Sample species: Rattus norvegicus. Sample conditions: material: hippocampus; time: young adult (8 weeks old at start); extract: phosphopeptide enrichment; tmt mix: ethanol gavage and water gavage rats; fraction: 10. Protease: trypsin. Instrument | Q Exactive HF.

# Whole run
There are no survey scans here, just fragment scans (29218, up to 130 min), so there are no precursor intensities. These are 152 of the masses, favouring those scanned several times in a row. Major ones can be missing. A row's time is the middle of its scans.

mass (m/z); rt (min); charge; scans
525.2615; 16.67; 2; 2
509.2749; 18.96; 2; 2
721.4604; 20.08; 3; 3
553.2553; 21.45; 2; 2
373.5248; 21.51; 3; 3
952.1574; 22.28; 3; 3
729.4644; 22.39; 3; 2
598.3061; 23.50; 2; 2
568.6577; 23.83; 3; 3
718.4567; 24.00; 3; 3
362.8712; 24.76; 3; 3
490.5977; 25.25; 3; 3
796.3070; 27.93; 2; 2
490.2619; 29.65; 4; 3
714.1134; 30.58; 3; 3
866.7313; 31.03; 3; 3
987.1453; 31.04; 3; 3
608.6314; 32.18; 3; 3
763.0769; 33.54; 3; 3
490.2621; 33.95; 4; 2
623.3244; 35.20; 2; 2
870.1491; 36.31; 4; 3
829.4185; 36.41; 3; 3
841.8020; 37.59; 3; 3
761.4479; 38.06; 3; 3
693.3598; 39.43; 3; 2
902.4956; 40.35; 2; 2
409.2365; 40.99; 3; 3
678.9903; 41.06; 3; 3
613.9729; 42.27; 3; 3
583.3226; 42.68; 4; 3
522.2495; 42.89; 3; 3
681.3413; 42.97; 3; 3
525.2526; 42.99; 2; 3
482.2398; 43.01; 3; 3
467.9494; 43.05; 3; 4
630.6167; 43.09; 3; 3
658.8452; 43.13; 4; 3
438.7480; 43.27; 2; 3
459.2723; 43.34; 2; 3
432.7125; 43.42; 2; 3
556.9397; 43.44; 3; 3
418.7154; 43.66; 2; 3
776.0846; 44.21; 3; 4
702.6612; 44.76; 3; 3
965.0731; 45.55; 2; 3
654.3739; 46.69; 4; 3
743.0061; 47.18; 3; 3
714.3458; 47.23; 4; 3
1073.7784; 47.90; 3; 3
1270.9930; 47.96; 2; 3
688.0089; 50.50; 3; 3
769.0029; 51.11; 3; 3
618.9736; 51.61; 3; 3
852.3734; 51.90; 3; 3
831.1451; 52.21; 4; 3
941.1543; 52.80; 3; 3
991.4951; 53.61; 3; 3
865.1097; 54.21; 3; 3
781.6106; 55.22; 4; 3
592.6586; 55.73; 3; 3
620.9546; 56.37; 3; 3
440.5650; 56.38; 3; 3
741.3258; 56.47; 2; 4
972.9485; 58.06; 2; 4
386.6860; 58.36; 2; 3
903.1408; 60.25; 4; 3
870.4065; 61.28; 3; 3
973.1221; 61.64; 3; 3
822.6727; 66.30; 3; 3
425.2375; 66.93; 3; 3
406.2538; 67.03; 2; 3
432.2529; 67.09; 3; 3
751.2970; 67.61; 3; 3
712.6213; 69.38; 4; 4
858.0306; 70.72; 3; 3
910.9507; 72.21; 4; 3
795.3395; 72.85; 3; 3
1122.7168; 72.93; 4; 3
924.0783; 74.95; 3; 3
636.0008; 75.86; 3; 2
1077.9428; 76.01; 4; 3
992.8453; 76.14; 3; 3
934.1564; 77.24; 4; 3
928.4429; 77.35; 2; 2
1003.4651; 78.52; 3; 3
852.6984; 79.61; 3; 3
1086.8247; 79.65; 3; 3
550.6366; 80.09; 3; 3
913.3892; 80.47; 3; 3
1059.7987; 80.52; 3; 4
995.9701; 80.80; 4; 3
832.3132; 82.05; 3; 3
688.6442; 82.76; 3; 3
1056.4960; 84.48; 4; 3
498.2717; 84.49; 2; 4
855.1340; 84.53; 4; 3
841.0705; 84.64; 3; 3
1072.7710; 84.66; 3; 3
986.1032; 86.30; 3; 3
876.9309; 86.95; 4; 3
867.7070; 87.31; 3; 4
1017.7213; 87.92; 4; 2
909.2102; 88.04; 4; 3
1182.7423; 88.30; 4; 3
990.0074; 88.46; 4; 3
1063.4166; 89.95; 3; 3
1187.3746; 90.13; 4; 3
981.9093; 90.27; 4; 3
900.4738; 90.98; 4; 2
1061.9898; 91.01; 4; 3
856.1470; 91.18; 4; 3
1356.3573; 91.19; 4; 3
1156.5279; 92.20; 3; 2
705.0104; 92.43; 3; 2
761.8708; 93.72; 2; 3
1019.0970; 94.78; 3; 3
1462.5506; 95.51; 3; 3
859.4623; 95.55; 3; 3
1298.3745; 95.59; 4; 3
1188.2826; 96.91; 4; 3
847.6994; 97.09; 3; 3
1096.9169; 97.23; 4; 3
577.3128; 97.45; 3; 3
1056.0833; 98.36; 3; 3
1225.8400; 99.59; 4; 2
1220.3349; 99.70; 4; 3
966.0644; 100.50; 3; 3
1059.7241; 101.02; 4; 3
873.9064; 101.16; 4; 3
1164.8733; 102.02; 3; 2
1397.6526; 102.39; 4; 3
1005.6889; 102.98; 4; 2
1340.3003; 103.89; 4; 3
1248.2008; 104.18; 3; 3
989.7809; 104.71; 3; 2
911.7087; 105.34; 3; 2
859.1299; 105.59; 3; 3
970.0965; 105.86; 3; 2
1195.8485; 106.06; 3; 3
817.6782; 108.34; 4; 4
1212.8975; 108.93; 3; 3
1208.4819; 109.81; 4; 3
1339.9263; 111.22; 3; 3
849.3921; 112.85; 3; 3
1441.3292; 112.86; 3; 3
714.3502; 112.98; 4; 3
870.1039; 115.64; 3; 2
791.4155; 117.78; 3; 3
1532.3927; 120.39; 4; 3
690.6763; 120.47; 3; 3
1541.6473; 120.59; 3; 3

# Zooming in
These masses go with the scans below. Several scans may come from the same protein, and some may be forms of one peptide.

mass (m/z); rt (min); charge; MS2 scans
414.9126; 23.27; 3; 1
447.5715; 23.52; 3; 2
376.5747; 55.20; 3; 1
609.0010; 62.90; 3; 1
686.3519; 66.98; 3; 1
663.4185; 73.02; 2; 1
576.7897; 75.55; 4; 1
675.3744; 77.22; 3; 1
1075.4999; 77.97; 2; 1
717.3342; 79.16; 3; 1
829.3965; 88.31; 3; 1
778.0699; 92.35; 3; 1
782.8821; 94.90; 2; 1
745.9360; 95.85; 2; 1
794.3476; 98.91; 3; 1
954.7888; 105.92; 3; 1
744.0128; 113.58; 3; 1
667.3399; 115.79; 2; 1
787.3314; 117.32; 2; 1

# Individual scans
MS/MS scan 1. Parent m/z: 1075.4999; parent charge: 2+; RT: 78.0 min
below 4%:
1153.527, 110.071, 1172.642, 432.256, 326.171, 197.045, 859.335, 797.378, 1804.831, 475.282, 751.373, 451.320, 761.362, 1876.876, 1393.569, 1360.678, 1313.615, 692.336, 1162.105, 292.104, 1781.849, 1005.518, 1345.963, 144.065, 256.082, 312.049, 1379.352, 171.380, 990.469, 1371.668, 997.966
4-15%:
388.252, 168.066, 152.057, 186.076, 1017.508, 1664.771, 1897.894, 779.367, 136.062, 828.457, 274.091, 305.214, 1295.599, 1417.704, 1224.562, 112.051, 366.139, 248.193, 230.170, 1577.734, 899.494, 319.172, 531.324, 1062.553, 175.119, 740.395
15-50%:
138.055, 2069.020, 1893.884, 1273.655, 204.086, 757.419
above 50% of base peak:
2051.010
Likeliest peptide: (+304.21)-T(+79.97)SC(+57.02)GSPNYAAPEVISGR (99%)
Peak assignments: y1 = 175.12; whole tag = 305.21; y3 = 319.17; PEV internal = 326.17; y4 = 432.26; b2-H3PO4 = 475.28; y5 = 531.32; b4-H3PO4 = 692.34; y7-NH3 = 740.40; y7 = 757.42; b5-H3PO4 = 779.37; y8 = 828.46; b5-H2O = 859.34; y9 = 899.49; b7-H3PO4 = 990.47; y10 = 1062.55; b8-H3PO4 = 1153.53; b9-H3PO4 = 1224.56; y12 = 1273.66; b10-H3PO4 = 1295.60; y13 = 1360.68; b10 = 1393.57; y14 = 1417.70; y15 = 1577.73; y16 = 1664.77

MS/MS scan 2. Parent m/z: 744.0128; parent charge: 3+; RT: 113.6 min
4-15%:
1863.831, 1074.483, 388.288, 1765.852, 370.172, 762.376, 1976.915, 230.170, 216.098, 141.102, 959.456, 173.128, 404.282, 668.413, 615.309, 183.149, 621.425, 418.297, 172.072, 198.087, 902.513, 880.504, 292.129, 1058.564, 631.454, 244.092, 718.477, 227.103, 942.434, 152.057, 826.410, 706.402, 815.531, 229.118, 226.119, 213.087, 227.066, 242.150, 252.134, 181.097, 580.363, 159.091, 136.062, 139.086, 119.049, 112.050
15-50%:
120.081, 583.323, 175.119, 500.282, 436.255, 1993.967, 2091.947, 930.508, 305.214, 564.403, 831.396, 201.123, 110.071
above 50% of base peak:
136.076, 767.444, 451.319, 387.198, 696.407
Likeliest peptide: (+304.21)-MFLAYQDQS(+79.97)FDIPDR (99%)
Peak assignments: Imm-F = 120.08; Imm-Y = 136.08; y1 = 175.12; DI-CO internal = 201.12; PD internal = 213.09; QD-CO internal = 216.10; DI internal = 229.12; QD internal = 244.09; YQ internal = 292.13; whole tag = 305.21; y3-NH3 = 370.17; y3 = 387.20; b1 = 436.26; y4 = 500.28; b2 = 583.32; y5 = 615.31; a3 = 668.41; b3 = 696.41; y6 = 762.38; b4 = 767.44; y7-H3PO4 = 831.40; a5 = 902.51; b5 = 930.51; y8-H3PO4 = 959.46; b6 = 1058.56; y9-H3PO4 = 1074.48

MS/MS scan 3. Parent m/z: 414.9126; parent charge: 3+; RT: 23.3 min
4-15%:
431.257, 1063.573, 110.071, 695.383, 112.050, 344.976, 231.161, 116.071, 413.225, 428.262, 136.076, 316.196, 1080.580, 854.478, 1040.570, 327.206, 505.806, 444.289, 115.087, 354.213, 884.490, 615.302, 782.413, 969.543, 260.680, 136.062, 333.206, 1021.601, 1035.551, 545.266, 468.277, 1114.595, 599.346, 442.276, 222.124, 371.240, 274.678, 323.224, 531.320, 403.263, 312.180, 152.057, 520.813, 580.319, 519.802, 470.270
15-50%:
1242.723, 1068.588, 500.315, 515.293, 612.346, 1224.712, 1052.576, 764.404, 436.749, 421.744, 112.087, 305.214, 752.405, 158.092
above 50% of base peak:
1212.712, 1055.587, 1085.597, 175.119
Likeliest peptide: (+304.21)-RST(-18.01)PSGPVR (80%) / (+304.21)-RS(-18.01)TPSGPVR (10%)
Peak assignments (top candidate): Imm-R-NH3 = 112.09; y1-NH3 = 158.09; y1 = 175.12; b1++ = 231.16; b2++ = 274.68; whole tag = 305.21; b3++ = 316.20; y3-NH3 = 354.21; y3 = 371.24; y4 = 428.26; b6++ = 436.75; y5 = 515.29; b2-NH3 = 531.32; y6 = 612.35; y7 = 695.38; y8-H2O = 764.40; y8 = 782.41; b6-H2O = 854.48; b7 = 969.54; parent = 1242.72

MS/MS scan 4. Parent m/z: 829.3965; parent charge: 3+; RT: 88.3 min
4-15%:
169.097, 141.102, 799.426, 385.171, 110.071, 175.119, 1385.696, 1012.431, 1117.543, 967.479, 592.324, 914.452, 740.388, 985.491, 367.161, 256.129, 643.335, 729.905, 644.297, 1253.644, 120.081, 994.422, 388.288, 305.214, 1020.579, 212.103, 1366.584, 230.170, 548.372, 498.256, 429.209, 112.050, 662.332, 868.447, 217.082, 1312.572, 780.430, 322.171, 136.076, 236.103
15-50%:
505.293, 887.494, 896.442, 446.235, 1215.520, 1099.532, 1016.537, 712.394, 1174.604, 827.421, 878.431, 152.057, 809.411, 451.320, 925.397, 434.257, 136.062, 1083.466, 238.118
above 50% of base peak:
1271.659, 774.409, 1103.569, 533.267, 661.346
Likeliest peptide: (+304.21)-EASS(+79.97)PSSANPASEILQSPSSR (90%)
Peak assignments: PA-CO internal = 141.10; PA internal = 169.10; y1 = 175.12; NP internal = 212.10; SE internal = 217.08; PAS-H2O internal = 238.12; PAS internal = 256.13; whole tag = 305.21; PASE internal = 385.17; y4-NH3 = 429.21; b1 = 434.26; y4 = 446.24; PASEI internal = 498.26; b2 = 505.29; y5 = 533.27; b3 = 592.32; y6-NH3 = 644.30; b4-H3PO4 = 661.35; y7 = 774.41; y8 = 887.49; b6-H2O = 925.40; b7-H2O = 1012.43; y9 = 1016.54; b8-H2O = 1083.47; y10 = 1103.57; b9-H3PO4 = 1117.54; y11 = 1174.60; b9 = 1215.52; y12-H2O = 1253.64; y12 = 1271.66; b10 = 1312.57; b11-NH3 = 1366.58; y13 = 1385.70

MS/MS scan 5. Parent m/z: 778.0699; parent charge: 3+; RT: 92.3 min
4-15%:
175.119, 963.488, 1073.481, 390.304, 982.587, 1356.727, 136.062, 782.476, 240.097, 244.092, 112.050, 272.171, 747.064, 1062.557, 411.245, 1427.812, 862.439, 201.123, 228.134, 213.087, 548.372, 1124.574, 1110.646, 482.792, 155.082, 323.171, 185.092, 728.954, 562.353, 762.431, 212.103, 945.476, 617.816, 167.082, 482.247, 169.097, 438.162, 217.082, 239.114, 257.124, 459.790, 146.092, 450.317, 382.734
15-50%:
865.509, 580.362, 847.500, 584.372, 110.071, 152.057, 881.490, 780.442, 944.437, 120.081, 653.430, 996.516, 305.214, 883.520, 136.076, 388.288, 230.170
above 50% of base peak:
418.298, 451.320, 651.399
Likeliest peptide: (+304.21)-LPS(+79.97)PTTVQQDTEAEK(+304.21) (98%)
Peak assignments: TV internal = 201.12; DT internal = 217.08; VQ internal = 228.13; QD internal = 244.09; QQ internal = 257.12; whole tag = 305.21; a1 = 390.30; b1 = 418.30; y1 = 451.32; y2-H2O = 562.35; y2 = 580.36; b3-H3PO4 = 584.37; y8-H2O++ = 617.82; y3 = 651.40; y4-H2O = 762.43; y4 = 780.44; b5-H3PO4 = 782.48; b5-H2O = 862.44; y5 = 881.49; b6-H3PO4 = 883.52; b6-H2O = 963.49; b7-H3PO4 = 982.59; y6 = 996.52; b7-H2O = 1062.56; b8-H3PO4 = 1110.65; y7 = 1124.57

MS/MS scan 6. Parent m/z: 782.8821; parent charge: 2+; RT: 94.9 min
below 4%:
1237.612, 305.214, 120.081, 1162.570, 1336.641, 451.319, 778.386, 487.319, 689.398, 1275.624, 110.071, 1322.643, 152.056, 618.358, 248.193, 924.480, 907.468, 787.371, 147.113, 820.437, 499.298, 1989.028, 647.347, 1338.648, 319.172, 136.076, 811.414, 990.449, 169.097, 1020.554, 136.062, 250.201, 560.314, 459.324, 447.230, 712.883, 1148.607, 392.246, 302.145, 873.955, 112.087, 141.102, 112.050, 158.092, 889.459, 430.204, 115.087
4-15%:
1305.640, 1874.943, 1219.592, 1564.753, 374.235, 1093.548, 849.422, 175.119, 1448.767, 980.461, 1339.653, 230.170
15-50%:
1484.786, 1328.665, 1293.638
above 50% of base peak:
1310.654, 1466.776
Likeliest peptide: (+304.21)-S(+79.97)LMAMSLQGSR (90%)
Peak assignments: Imm-R-NH3 = 112.09; y1-NH3 = 158.09; y1 = 175.12; y3-NH3 = 302.15; whole tag = 305.21; y3 = 319.17; y4-NH3 = 430.20; y4 = 447.23; b2-H3PO4 = 487.32; y5 = 560.31; b3-H3PO4 = 618.36; y6 = 647.35; b4-H3PO4 = 689.40; y7 = 778.39; b4 = 787.37; b5-H3PO4 = 820.44; y8 = 849.42; b6-H3PO4 = 907.47; y9 = 980.46; b7-H3PO4 = 1020.55; y10 = 1093.55; b8-H3PO4 = 1148.61; parent = 1564.75

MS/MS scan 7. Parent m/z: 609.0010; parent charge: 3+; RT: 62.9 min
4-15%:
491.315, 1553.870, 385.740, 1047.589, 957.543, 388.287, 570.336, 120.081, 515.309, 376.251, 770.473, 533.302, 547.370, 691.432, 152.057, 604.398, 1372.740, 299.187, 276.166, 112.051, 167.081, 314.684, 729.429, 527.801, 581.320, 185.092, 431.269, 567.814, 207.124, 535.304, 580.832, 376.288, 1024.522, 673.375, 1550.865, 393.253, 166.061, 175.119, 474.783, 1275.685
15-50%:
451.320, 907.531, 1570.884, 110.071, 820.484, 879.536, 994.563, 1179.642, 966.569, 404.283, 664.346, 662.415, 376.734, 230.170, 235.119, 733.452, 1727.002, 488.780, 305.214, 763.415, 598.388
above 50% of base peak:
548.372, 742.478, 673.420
Likeliest peptide: (+304.21)-VSLS(+79.97)PHSANPK(+304.21) (99%)
Peak assignments: Imm-H = 110.07; PH-CO internal = 207.12; PH internal = 235.12; whole tag = 305.21; a1 = 376.29; b1 = 404.28; y1 = 451.32; b2 = 491.32; y7++ = 527.80; b8-H3PO4++ = 533.30; y2 = 548.37; b3 = 604.40; y3 = 662.42; b4-H3PO4 = 673.42; y4 = 733.45; b5-H3PO4 = 770.47; y5 = 820.48; b6-H3PO4 = 907.53; y6 = 957.54; b7-H3PO4 = 994.56; b9-H3PO4 = 1179.64

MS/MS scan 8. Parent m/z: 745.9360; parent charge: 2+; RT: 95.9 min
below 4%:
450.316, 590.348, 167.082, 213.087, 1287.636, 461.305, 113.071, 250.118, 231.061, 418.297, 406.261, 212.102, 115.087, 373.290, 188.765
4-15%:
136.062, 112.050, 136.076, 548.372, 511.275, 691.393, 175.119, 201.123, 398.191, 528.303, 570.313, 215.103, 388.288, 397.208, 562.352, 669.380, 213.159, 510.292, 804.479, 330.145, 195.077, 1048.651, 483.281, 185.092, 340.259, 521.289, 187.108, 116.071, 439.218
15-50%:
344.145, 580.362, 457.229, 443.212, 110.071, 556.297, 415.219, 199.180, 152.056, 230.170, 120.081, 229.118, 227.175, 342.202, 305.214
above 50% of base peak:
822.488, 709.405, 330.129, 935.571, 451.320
Likeliest peptide: VDDLLIIEEK(+304.21) (99%)
Peak assignments: a2 = 187.11; LL-CO internal = 199.18; DL-CO internal = 201.12; b2 = 215.10; LL internal = 227.18; DL internal = 229.12; DD internal = 231.06; whole tag = 305.21; b3 = 330.13; LLI internal = 340.26; DLL internal = 342.20; DDL internal = 344.15; a4 = 415.22; b4 = 443.21; y1 = 451.32; DDLL internal = 457.23; a5 = 528.30; b5 = 556.30; y2-H2O = 562.35; y2 = 580.36; b6 = 669.38; y3-H2O = 691.39; y3 = 709.41; y4-H2O = 804.48; y4 = 822.49; y5 = 935.57; y6 = 1048.65

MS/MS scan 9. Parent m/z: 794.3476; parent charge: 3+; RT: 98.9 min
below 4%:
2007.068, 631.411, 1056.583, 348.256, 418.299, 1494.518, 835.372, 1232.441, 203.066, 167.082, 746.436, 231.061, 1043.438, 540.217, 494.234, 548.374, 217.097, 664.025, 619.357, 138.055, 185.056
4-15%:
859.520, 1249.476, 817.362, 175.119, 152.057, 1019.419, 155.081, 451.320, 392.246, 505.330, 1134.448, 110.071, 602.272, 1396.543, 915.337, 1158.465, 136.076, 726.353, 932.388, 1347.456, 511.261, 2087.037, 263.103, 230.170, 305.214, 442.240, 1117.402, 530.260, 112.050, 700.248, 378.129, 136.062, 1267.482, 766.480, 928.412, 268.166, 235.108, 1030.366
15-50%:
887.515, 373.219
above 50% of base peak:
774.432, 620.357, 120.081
Likeliest peptide: (+304.21)-SLDPGLFDDSDSQC(+57.02)S(+79.97)PTR (99%)
Peak assignments: Imm-F = 120.08; PG internal = 155.08; y1 = 175.12; DS-H2O internal = 185.06; DS internal = 203.07; DD internal = 231.06; FD-CO internal = 235.11; FD internal = 263.10; PGL internal = 268.17; whole tag = 305.21; y3 = 373.22; FDD internal = 378.13; b1 = 392.25; y4-H3PO4 = 442.24; b2 = 505.33; PGLFD internal = 530.26; y4 = 540.22; y5-H3PO4 = 602.27; b3 = 620.36; y5 = 700.25; a5 = 746.44; b5 = 774.43; y7-H3PO4 = 817.36; a6 = 859.52; b6 = 887.52; y7 = 915.34; y8-H3PO4 = 932.39; y9-H3PO4 = 1019.42; y8 = 1030.37; y9 = 1117.40; y10-H3PO4 = 1134.45; y11-H3PO4 = 1249.48; y11 = 1347.46; y12-H3PO4 = 1396.54; y12 = 1494.52

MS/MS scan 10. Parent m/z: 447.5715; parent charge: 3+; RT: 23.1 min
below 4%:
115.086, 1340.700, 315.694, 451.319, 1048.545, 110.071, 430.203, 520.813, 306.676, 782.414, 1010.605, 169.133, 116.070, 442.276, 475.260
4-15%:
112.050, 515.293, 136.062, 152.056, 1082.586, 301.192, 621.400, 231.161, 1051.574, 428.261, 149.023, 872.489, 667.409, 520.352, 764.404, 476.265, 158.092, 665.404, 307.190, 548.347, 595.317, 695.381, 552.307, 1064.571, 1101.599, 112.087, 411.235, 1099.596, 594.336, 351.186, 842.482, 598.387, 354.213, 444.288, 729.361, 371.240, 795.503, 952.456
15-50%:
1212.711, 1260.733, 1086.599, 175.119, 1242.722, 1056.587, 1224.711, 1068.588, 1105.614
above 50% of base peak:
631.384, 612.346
Likeliest peptide: (+304.21)-RST(+79.97)PSGPVR (98%)
Peak assignments: Imm-R-NH3 = 112.09; y1-NH3 = 158.09; y1 = 175.12; b1++ = 231.16; y6++ = 306.68; y3-NH3 = 354.21; y3 = 371.24; y4-NH3 = 411.24; y4 = 428.26; y5 = 515.29; a2 = 520.35; b2 = 548.35; y6-H2O = 594.34; y6-NH3 = 595.32; y6 = 612.35; b3-H3PO4 = 631.38; y7-H3PO4 = 695.38; b3 = 729.36; y8-H3PO4 = 782.41; b6-H3PO4 = 872.49; b6-H2O = 952.46; parent = 1340.70

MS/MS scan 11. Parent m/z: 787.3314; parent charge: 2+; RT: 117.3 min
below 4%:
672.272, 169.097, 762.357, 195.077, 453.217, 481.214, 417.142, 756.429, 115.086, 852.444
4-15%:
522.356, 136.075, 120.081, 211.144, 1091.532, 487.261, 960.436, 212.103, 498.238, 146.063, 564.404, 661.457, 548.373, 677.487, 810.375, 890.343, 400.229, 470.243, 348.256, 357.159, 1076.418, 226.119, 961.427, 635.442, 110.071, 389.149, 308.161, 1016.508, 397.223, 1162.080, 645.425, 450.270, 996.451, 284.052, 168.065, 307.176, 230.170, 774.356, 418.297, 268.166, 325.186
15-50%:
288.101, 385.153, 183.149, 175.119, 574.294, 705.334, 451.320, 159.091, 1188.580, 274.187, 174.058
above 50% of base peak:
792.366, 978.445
Likeliest peptide: (+42.01)-MNPLWSMSSGS(+79.97)VR (85%) / (+42.01)-MNPLWSMSS(+79.97)GSVR (10%)
Peak assignments (top candidate): a1 = 146.06; Imm-W = 159.09; b1 = 174.06; y1 = 175.12; PL-CO internal = 183.15; PL internal = 211.14; NP internal = 212.10; y2 = 274.19; b2 = 288.10; NPL internal = 325.19; a3 = 357.16; b3 = 385.15; PLW internal = 397.22; y4-H3PO4 = 400.23; a4 = 470.24; b4-NH3 = 481.21; y5-H3PO4 = 487.26; b4 = 498.24; y6-H3PO4 = 574.29; y6 = 672.27; y7-H3PO4 = 705.33; y8-H3PO4 = 792.37; y8 = 890.34; y9-H3PO4 = 978.45; y9 = 1076.42; y10-H3PO4 = 1091.53; y11-H3PO4 = 1188.58

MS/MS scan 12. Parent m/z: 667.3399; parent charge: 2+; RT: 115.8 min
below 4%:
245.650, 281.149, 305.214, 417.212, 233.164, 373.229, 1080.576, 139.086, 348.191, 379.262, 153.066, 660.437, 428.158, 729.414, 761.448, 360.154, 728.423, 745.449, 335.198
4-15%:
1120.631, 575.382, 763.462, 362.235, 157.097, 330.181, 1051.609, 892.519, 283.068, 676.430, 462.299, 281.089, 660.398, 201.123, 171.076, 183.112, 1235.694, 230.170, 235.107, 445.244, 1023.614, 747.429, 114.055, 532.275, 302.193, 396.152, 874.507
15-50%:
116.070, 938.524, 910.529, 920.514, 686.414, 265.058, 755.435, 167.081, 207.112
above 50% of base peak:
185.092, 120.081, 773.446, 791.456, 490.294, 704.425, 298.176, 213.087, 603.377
Likeliest peptide: (+304.21)-GQLTSFLS(+79.97)P (99%)
Peak assignments: y1 = 116.07; Imm-F = 120.08; y2-H3PO4 = 185.09; SF-CO internal = 207.11; SF internal = 235.11; y2-H2O = 265.06; LS(+79.97) internal = 281.09; y2 = 283.07; y3-H3PO4 = 298.18; whole tag = 305.21; SFL-H2O internal = 330.18; SFL internal = 348.19; b1 = 362.24; y3 = 396.15; FLS(+79.97) internal = 428.16; y4-H3PO4 = 445.24; a2 = 462.30; b2 = 490.29; y5-H3PO4 = 532.28; a3 = 575.38; b3 = 603.38; a4 = 676.43; b4-H2O = 686.41; b4 = 704.43; a5 = 763.46; b5-H2O = 773.45; b5 = 791.46; a6 = 910.53; b6-H2O = 920.51; b6 = 938.52; a7 = 1023.61; b7 = 1051.61; b8-H3PO4 = 1120.63

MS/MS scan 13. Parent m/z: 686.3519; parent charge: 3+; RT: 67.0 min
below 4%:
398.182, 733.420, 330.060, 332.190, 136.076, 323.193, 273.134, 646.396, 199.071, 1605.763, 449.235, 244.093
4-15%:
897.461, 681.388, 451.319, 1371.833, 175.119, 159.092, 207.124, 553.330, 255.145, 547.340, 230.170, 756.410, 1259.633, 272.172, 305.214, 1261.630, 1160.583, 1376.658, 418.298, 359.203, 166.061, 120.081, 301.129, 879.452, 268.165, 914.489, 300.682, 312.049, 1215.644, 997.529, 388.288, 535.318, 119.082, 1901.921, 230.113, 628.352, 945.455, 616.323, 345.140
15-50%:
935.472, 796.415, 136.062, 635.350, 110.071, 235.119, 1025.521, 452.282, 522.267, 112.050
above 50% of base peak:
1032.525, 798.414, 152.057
Likeliest peptide: (+304.21)-FTQDTQPHYIYSPR (99%)
Peak assignments: Imm-H = 110.07; Imm-F = 120.08; Imm-Y = 136.08; y1 = 175.12; PH-CO internal = 207.12; TQ internal = 230.11; PH internal = 235.12; QD internal = 244.09; y2-NH3 = 255.15; y2 = 272.17; HY-CO internal = 273.13; HY internal = 301.13; whole tag = 305.21; TQD internal = 345.14; y3 = 359.20; PHY internal = 398.18; b1 = 452.28; y4 = 522.27; b2-H2O = 535.32; b2 = 553.33; y5 = 635.35; b3 = 681.39; b4 = 796.42; y6 = 798.41; b5-H2O = 879.45; b5 = 897.46; y7 = 935.47; a6 = 997.53; b6 = 1025.52; y8 = 1032.53; y9 = 1160.58; b8 = 1259.63; y10 = 1261.63; y11 = 1376.66; y13 = 1605.76

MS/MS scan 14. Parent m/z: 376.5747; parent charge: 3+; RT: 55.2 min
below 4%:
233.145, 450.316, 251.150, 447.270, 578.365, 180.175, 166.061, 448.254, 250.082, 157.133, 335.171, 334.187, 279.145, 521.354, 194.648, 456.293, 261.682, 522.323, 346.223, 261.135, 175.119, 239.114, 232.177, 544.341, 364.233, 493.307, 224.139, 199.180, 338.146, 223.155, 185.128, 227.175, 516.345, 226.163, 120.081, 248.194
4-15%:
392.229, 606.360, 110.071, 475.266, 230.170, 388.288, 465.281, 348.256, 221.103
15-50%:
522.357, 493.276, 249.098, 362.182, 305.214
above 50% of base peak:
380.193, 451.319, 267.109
Likeliest peptide: EHLLLAK(+304.21) (95%)
Peak assignments: Imm-H = 110.07; LA-CO internal = 157.13; LA internal = 185.13; LL-CO internal = 199.18; HL-CO internal = 223.16; y1++ = 226.16; LL internal = 227.18; a2 = 239.11; b2-H2O = 249.10; HL internal = 251.15; y2++ = 261.68; b2 = 267.11; whole tag = 305.21; b3-H2O = 362.18; HLL internal = 364.23; b3 = 380.19; y1 = 451.32; a4 = 465.28; b4-H2O = 475.27; b4 = 493.28; y2 = 522.36; a5 = 578.37; b5 = 606.36

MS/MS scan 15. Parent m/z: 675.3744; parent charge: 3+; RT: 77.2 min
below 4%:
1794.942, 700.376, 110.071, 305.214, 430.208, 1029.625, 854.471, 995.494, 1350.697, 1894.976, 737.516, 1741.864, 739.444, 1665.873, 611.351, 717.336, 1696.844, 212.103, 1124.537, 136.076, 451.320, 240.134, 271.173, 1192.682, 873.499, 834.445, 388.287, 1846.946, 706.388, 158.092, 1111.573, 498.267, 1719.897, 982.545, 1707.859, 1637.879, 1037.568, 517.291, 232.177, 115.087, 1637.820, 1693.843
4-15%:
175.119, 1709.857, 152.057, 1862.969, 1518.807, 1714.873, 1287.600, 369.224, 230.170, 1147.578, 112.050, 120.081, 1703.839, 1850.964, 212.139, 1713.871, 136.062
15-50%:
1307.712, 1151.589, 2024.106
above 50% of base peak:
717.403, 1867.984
Likeliest peptide: (+304.21)-K(+304.21)YEYDPNFAIR (99%)
Peak assignments: Imm-F = 120.08; Imm-Y = 136.08; y1-NH3 = 158.09; y1 = 175.12; PN internal = 212.10; y2-NH3 = 271.17; whole tag = 305.21; PNFA internal = 430.21; y6-NH3 = 700.38; y6 = 717.40; b1 = 737.52; y8 = 995.49; b3 = 1029.63; y9 = 1124.54; b4 = 1192.68; y10 = 1287.60; b5 = 1307.71; b7 = 1518.81; a8 = 1637.88; b8 = 1665.87; b9-NH3 = 1719.90; parent = 2024.11

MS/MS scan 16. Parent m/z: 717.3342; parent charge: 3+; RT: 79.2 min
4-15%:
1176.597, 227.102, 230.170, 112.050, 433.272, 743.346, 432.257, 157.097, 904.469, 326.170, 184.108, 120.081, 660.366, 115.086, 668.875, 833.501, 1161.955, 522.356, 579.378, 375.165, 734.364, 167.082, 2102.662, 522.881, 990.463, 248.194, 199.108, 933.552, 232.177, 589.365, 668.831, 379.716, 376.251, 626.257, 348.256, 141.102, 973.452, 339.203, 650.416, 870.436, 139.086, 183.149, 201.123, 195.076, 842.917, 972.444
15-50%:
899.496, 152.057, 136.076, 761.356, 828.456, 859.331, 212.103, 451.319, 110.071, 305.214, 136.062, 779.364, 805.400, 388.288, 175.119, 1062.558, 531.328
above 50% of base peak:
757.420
The same neutral mass as scan 1, in a different charge state. A modification may sit on another residue here, which would move the fragments between the two sites. Shared peaks include scan 1's y1, y4, y5, y7, y8, y9 and y10.
Likeliest peptide: (+304.21)-TS(+79.97)C(+57.02)GSPNYAAPEVISGR (55%) / (+304.21)-T(+79.97)SC(+57.02)GSPNYAAPEVISGR (30%) / (+304.21)-TSC(+57.02)GS(+79.97)PNYAAPEVISGR (15%)
Peak assignments (top candidate): Imm-Y = 136.08; y1 = 175.12; whole tag = 305.21; PEV internal = 326.17; PNY internal = 375.17; y4 = 432.26; y5 = 531.33; y6 = 660.37; y7 = 757.42; b5-H3PO4 = 779.36; y8 = 828.46; b5-H2O = 859.33; y9 = 899.50; b7-H3PO4 = 990.46; y10 = 1062.56; y11 = 1176.60

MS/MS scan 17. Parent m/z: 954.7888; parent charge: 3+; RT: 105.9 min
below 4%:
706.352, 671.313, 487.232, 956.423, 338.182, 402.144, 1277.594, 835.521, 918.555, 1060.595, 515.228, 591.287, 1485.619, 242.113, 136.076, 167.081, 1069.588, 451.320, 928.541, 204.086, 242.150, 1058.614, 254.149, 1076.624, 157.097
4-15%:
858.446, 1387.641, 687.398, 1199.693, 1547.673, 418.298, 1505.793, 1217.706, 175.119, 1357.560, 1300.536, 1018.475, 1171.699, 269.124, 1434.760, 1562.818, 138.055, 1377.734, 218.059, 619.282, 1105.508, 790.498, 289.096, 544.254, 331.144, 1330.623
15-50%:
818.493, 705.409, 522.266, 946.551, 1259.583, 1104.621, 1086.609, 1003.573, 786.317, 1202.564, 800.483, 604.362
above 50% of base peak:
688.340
Likeliest peptide: (+304.21)-LGETLQGTLC(+57.02)GAGPSC(+57.02)GLPS(+79.97)PSYR (99%)
Peak assignments: Imm-Y = 136.08; y1 = 175.12; C(+57.02)G internal = 218.06; GPS internal = 242.11; LQ internal = 242.15; C(+57.02)GA internal = 289.10; LC(+57.02)G internal = 331.14; y2 = 338.18; GPSC(+57.02) internal = 402.14; b1 = 418.30; PSC(+57.02)GL internal = 515.23; y4 = 522.27; y5-H3PO4 = 591.29; b3 = 604.36; b4-H2O = 687.40; y6-H3PO4 = 688.34; b4 = 705.41; y6 = 786.32; a5 = 790.50; b5-H2O = 800.48; b5 = 818.49; y8-H3PO4 = 858.45; a6 = 918.56; b6-H2O = 928.54; b6 = 946.55; y8 = 956.42; b7 = 1003.57; y9-H3PO4 = 1018.48; a8 = 1076.62; b8-H2O = 1086.61; b8 = 1104.62; y10-H3PO4 = 1105.51; b9-H2O = 1199.69; y11-H3PO4 = 1202.56; b9 = 1217.71; y12-H3PO4 = 1259.58; y11 = 1300.54; y13-H3PO4 = 1330.62; y12 = 1357.56; b10 = 1377.73; y14-H3PO4 = 1387.64; b11 = 1434.76; y14 = 1485.62; b12 = 1505.79; y15-H3PO4 = 1547.67; b13 = 1562.82

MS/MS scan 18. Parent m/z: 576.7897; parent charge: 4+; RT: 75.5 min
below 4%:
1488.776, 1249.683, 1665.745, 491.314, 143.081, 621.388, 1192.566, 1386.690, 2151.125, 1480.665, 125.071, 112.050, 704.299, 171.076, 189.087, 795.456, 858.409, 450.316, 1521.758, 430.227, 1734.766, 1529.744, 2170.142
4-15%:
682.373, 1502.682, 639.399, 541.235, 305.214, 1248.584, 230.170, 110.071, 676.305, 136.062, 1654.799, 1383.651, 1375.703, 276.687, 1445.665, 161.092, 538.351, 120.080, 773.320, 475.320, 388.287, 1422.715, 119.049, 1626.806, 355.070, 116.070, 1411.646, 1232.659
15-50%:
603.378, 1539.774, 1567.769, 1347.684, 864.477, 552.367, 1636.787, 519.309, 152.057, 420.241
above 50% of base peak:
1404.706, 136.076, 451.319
Likeliest peptide: (+304.21)-DVYLS(+79.97)PRDDGYSTK(+304.21) (99%)
Peak assignments: Imm-Y = 136.08; ST-CO internal = 161.09; ST-H2O internal = 171.08; ST internal = 189.09; y2++ = 276.69; whole tag = 305.21; b1 = 420.24; y1 = 451.32; a2 = 491.31; b2 = 519.31; PRDDG internal = 541.24; y2 = 552.37; y3-H2O = 621.39; y3 = 639.40; b3 = 682.37; PRDDGY internal = 704.30; b4 = 795.46; b5-H3PO4 = 864.48; b8-H3PO4 = 1232.66; b9-H3PO4 = 1347.68; b10-H3PO4 = 1404.71; b9 = 1445.67; b10 = 1502.68; b11-H3PO4 = 1567.77; b12-H3PO4 = 1654.80; b11 = 1665.75; b12-H2O = 1734.77

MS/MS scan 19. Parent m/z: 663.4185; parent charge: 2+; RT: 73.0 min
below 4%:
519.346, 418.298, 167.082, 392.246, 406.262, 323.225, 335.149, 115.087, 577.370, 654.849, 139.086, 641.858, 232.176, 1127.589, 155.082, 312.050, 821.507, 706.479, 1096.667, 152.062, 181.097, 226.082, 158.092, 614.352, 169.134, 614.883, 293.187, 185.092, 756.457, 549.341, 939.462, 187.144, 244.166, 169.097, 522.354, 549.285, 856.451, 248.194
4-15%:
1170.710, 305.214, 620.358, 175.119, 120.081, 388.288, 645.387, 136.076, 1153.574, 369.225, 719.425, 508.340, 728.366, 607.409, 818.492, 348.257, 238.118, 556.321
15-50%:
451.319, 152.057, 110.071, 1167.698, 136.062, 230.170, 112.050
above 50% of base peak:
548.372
Likeliest peptide: (+304.21)-SLDVVGK(+304.21) (99%)
Peak assignments: whole tag = 305.21; b1 = 392.25; y1 = 451.32; y2 = 508.34; y3 = 607.41; b3 = 620.36; y4 = 706.48; b4 = 719.43; b5 = 818.49; y5 = 821.51

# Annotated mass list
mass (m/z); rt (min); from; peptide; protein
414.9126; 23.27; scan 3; (+304.21)-RST(-18.01)PSGPVR (site uncertain); Rbmxrtl (or a close relative)
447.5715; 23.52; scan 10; (+304.21)-RST(+79.97)PSGPVR; Rbmxrtl (or a close relative)
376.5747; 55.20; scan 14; EHLLLAK(+304.21); Tufm
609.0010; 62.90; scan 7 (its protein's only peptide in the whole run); (+304.21)-VSLS(+79.97)PHSANPK(+304.21); Nacad (rests on one peptide)
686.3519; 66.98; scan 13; (+304.21)-FTQDTQPHYIYSPR; Dync1h1
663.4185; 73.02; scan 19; (+304.21)-SLDVVGK(+304.21); Prkaa2 (or a close relative)
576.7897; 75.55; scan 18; (+304.21)-DVYLS(+79.97)PRDDGYSTK(+304.21); Rbmxrtl (or a close relative)
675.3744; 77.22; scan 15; (+304.21)-K(+304.21)YEYDPNFAIR; Nt5dc3
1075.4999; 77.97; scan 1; (+304.21)-T(+79.97)SC(+57.02)GSPNYAAPEVISGR; Prkaa2 (or a close relative)
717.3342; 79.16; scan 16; (+304.21)-TS(+79.97)C(+57.02)GSPNYAAPEVISGR (site uncertain); Prkaa2 (or a close relative)
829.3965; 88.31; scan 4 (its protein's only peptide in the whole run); (+304.21)-EASS(+79.97)PSSANPASEILQSPSSR; Syt6 (rests on one peptide)
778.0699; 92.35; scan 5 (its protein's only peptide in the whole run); (+304.21)-LPS(+79.97)PTTVQQDTEAEK(+304.21); Kif17 (rests on one peptide)
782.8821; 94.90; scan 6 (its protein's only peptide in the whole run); (+304.21)-S(+79.97)LMAMSLQGSR; Snph (rests on one peptide)
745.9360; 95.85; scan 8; VDDLLIIEEK(+304.21); Dync1h1
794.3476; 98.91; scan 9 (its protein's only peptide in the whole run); (+304.21)-SLDPGLFDDSDSQC(+57.02)S(+79.97)PTR; Kazn (rests on one peptide)
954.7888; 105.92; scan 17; (+304.21)-LGETLQGTLC(+57.02)GAGPSC(+57.02)GLPS(+79.97)PSYR; Lyst
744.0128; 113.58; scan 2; (+304.21)-MFLAYQDQS(+79.97)FDIPDR; Lyst
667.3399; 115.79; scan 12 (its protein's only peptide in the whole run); (+304.21)-GQLTSFLS(+79.97)P; Chkb (rests on one peptide)
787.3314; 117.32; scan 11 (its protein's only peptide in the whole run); (+42.01)-MNPLWSMSSGS(+79.97)VR (site uncertain); Aktip (rests on one peptide)

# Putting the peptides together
- Scans 1, 16 and 19: 2 peptides of 5'-AMP-activated protein kinase catalytic subunit alpha-2 (Prkaa2, Q09137). These scans cover residues 54-60 and 172-188 of its 552 residues. Each could also come from a close relative.
- Scans 2 and 17: 2 peptides of Lysosomal-trafficking regulator (Lyst, A0A8I6B436). These scans cover residues 650-673 and 3295-3309 of its 3840 residues.
- Scans 3, 10 and 18: 2 peptides of RNA-binding motif protein, X chromosome retrogene-like (Rbmxrtl, P84586). These scans cover residues 161-169 and 201-214 of its 388 residues. Each could also come from a close relative.
- Scans 8 and 13: 2 peptides of Cytoplasmic dynein 1 heavy chain 1 (Dync1h1, P38650). These scans cover residues 845-854 and 2782-2795 of its 4644 residues.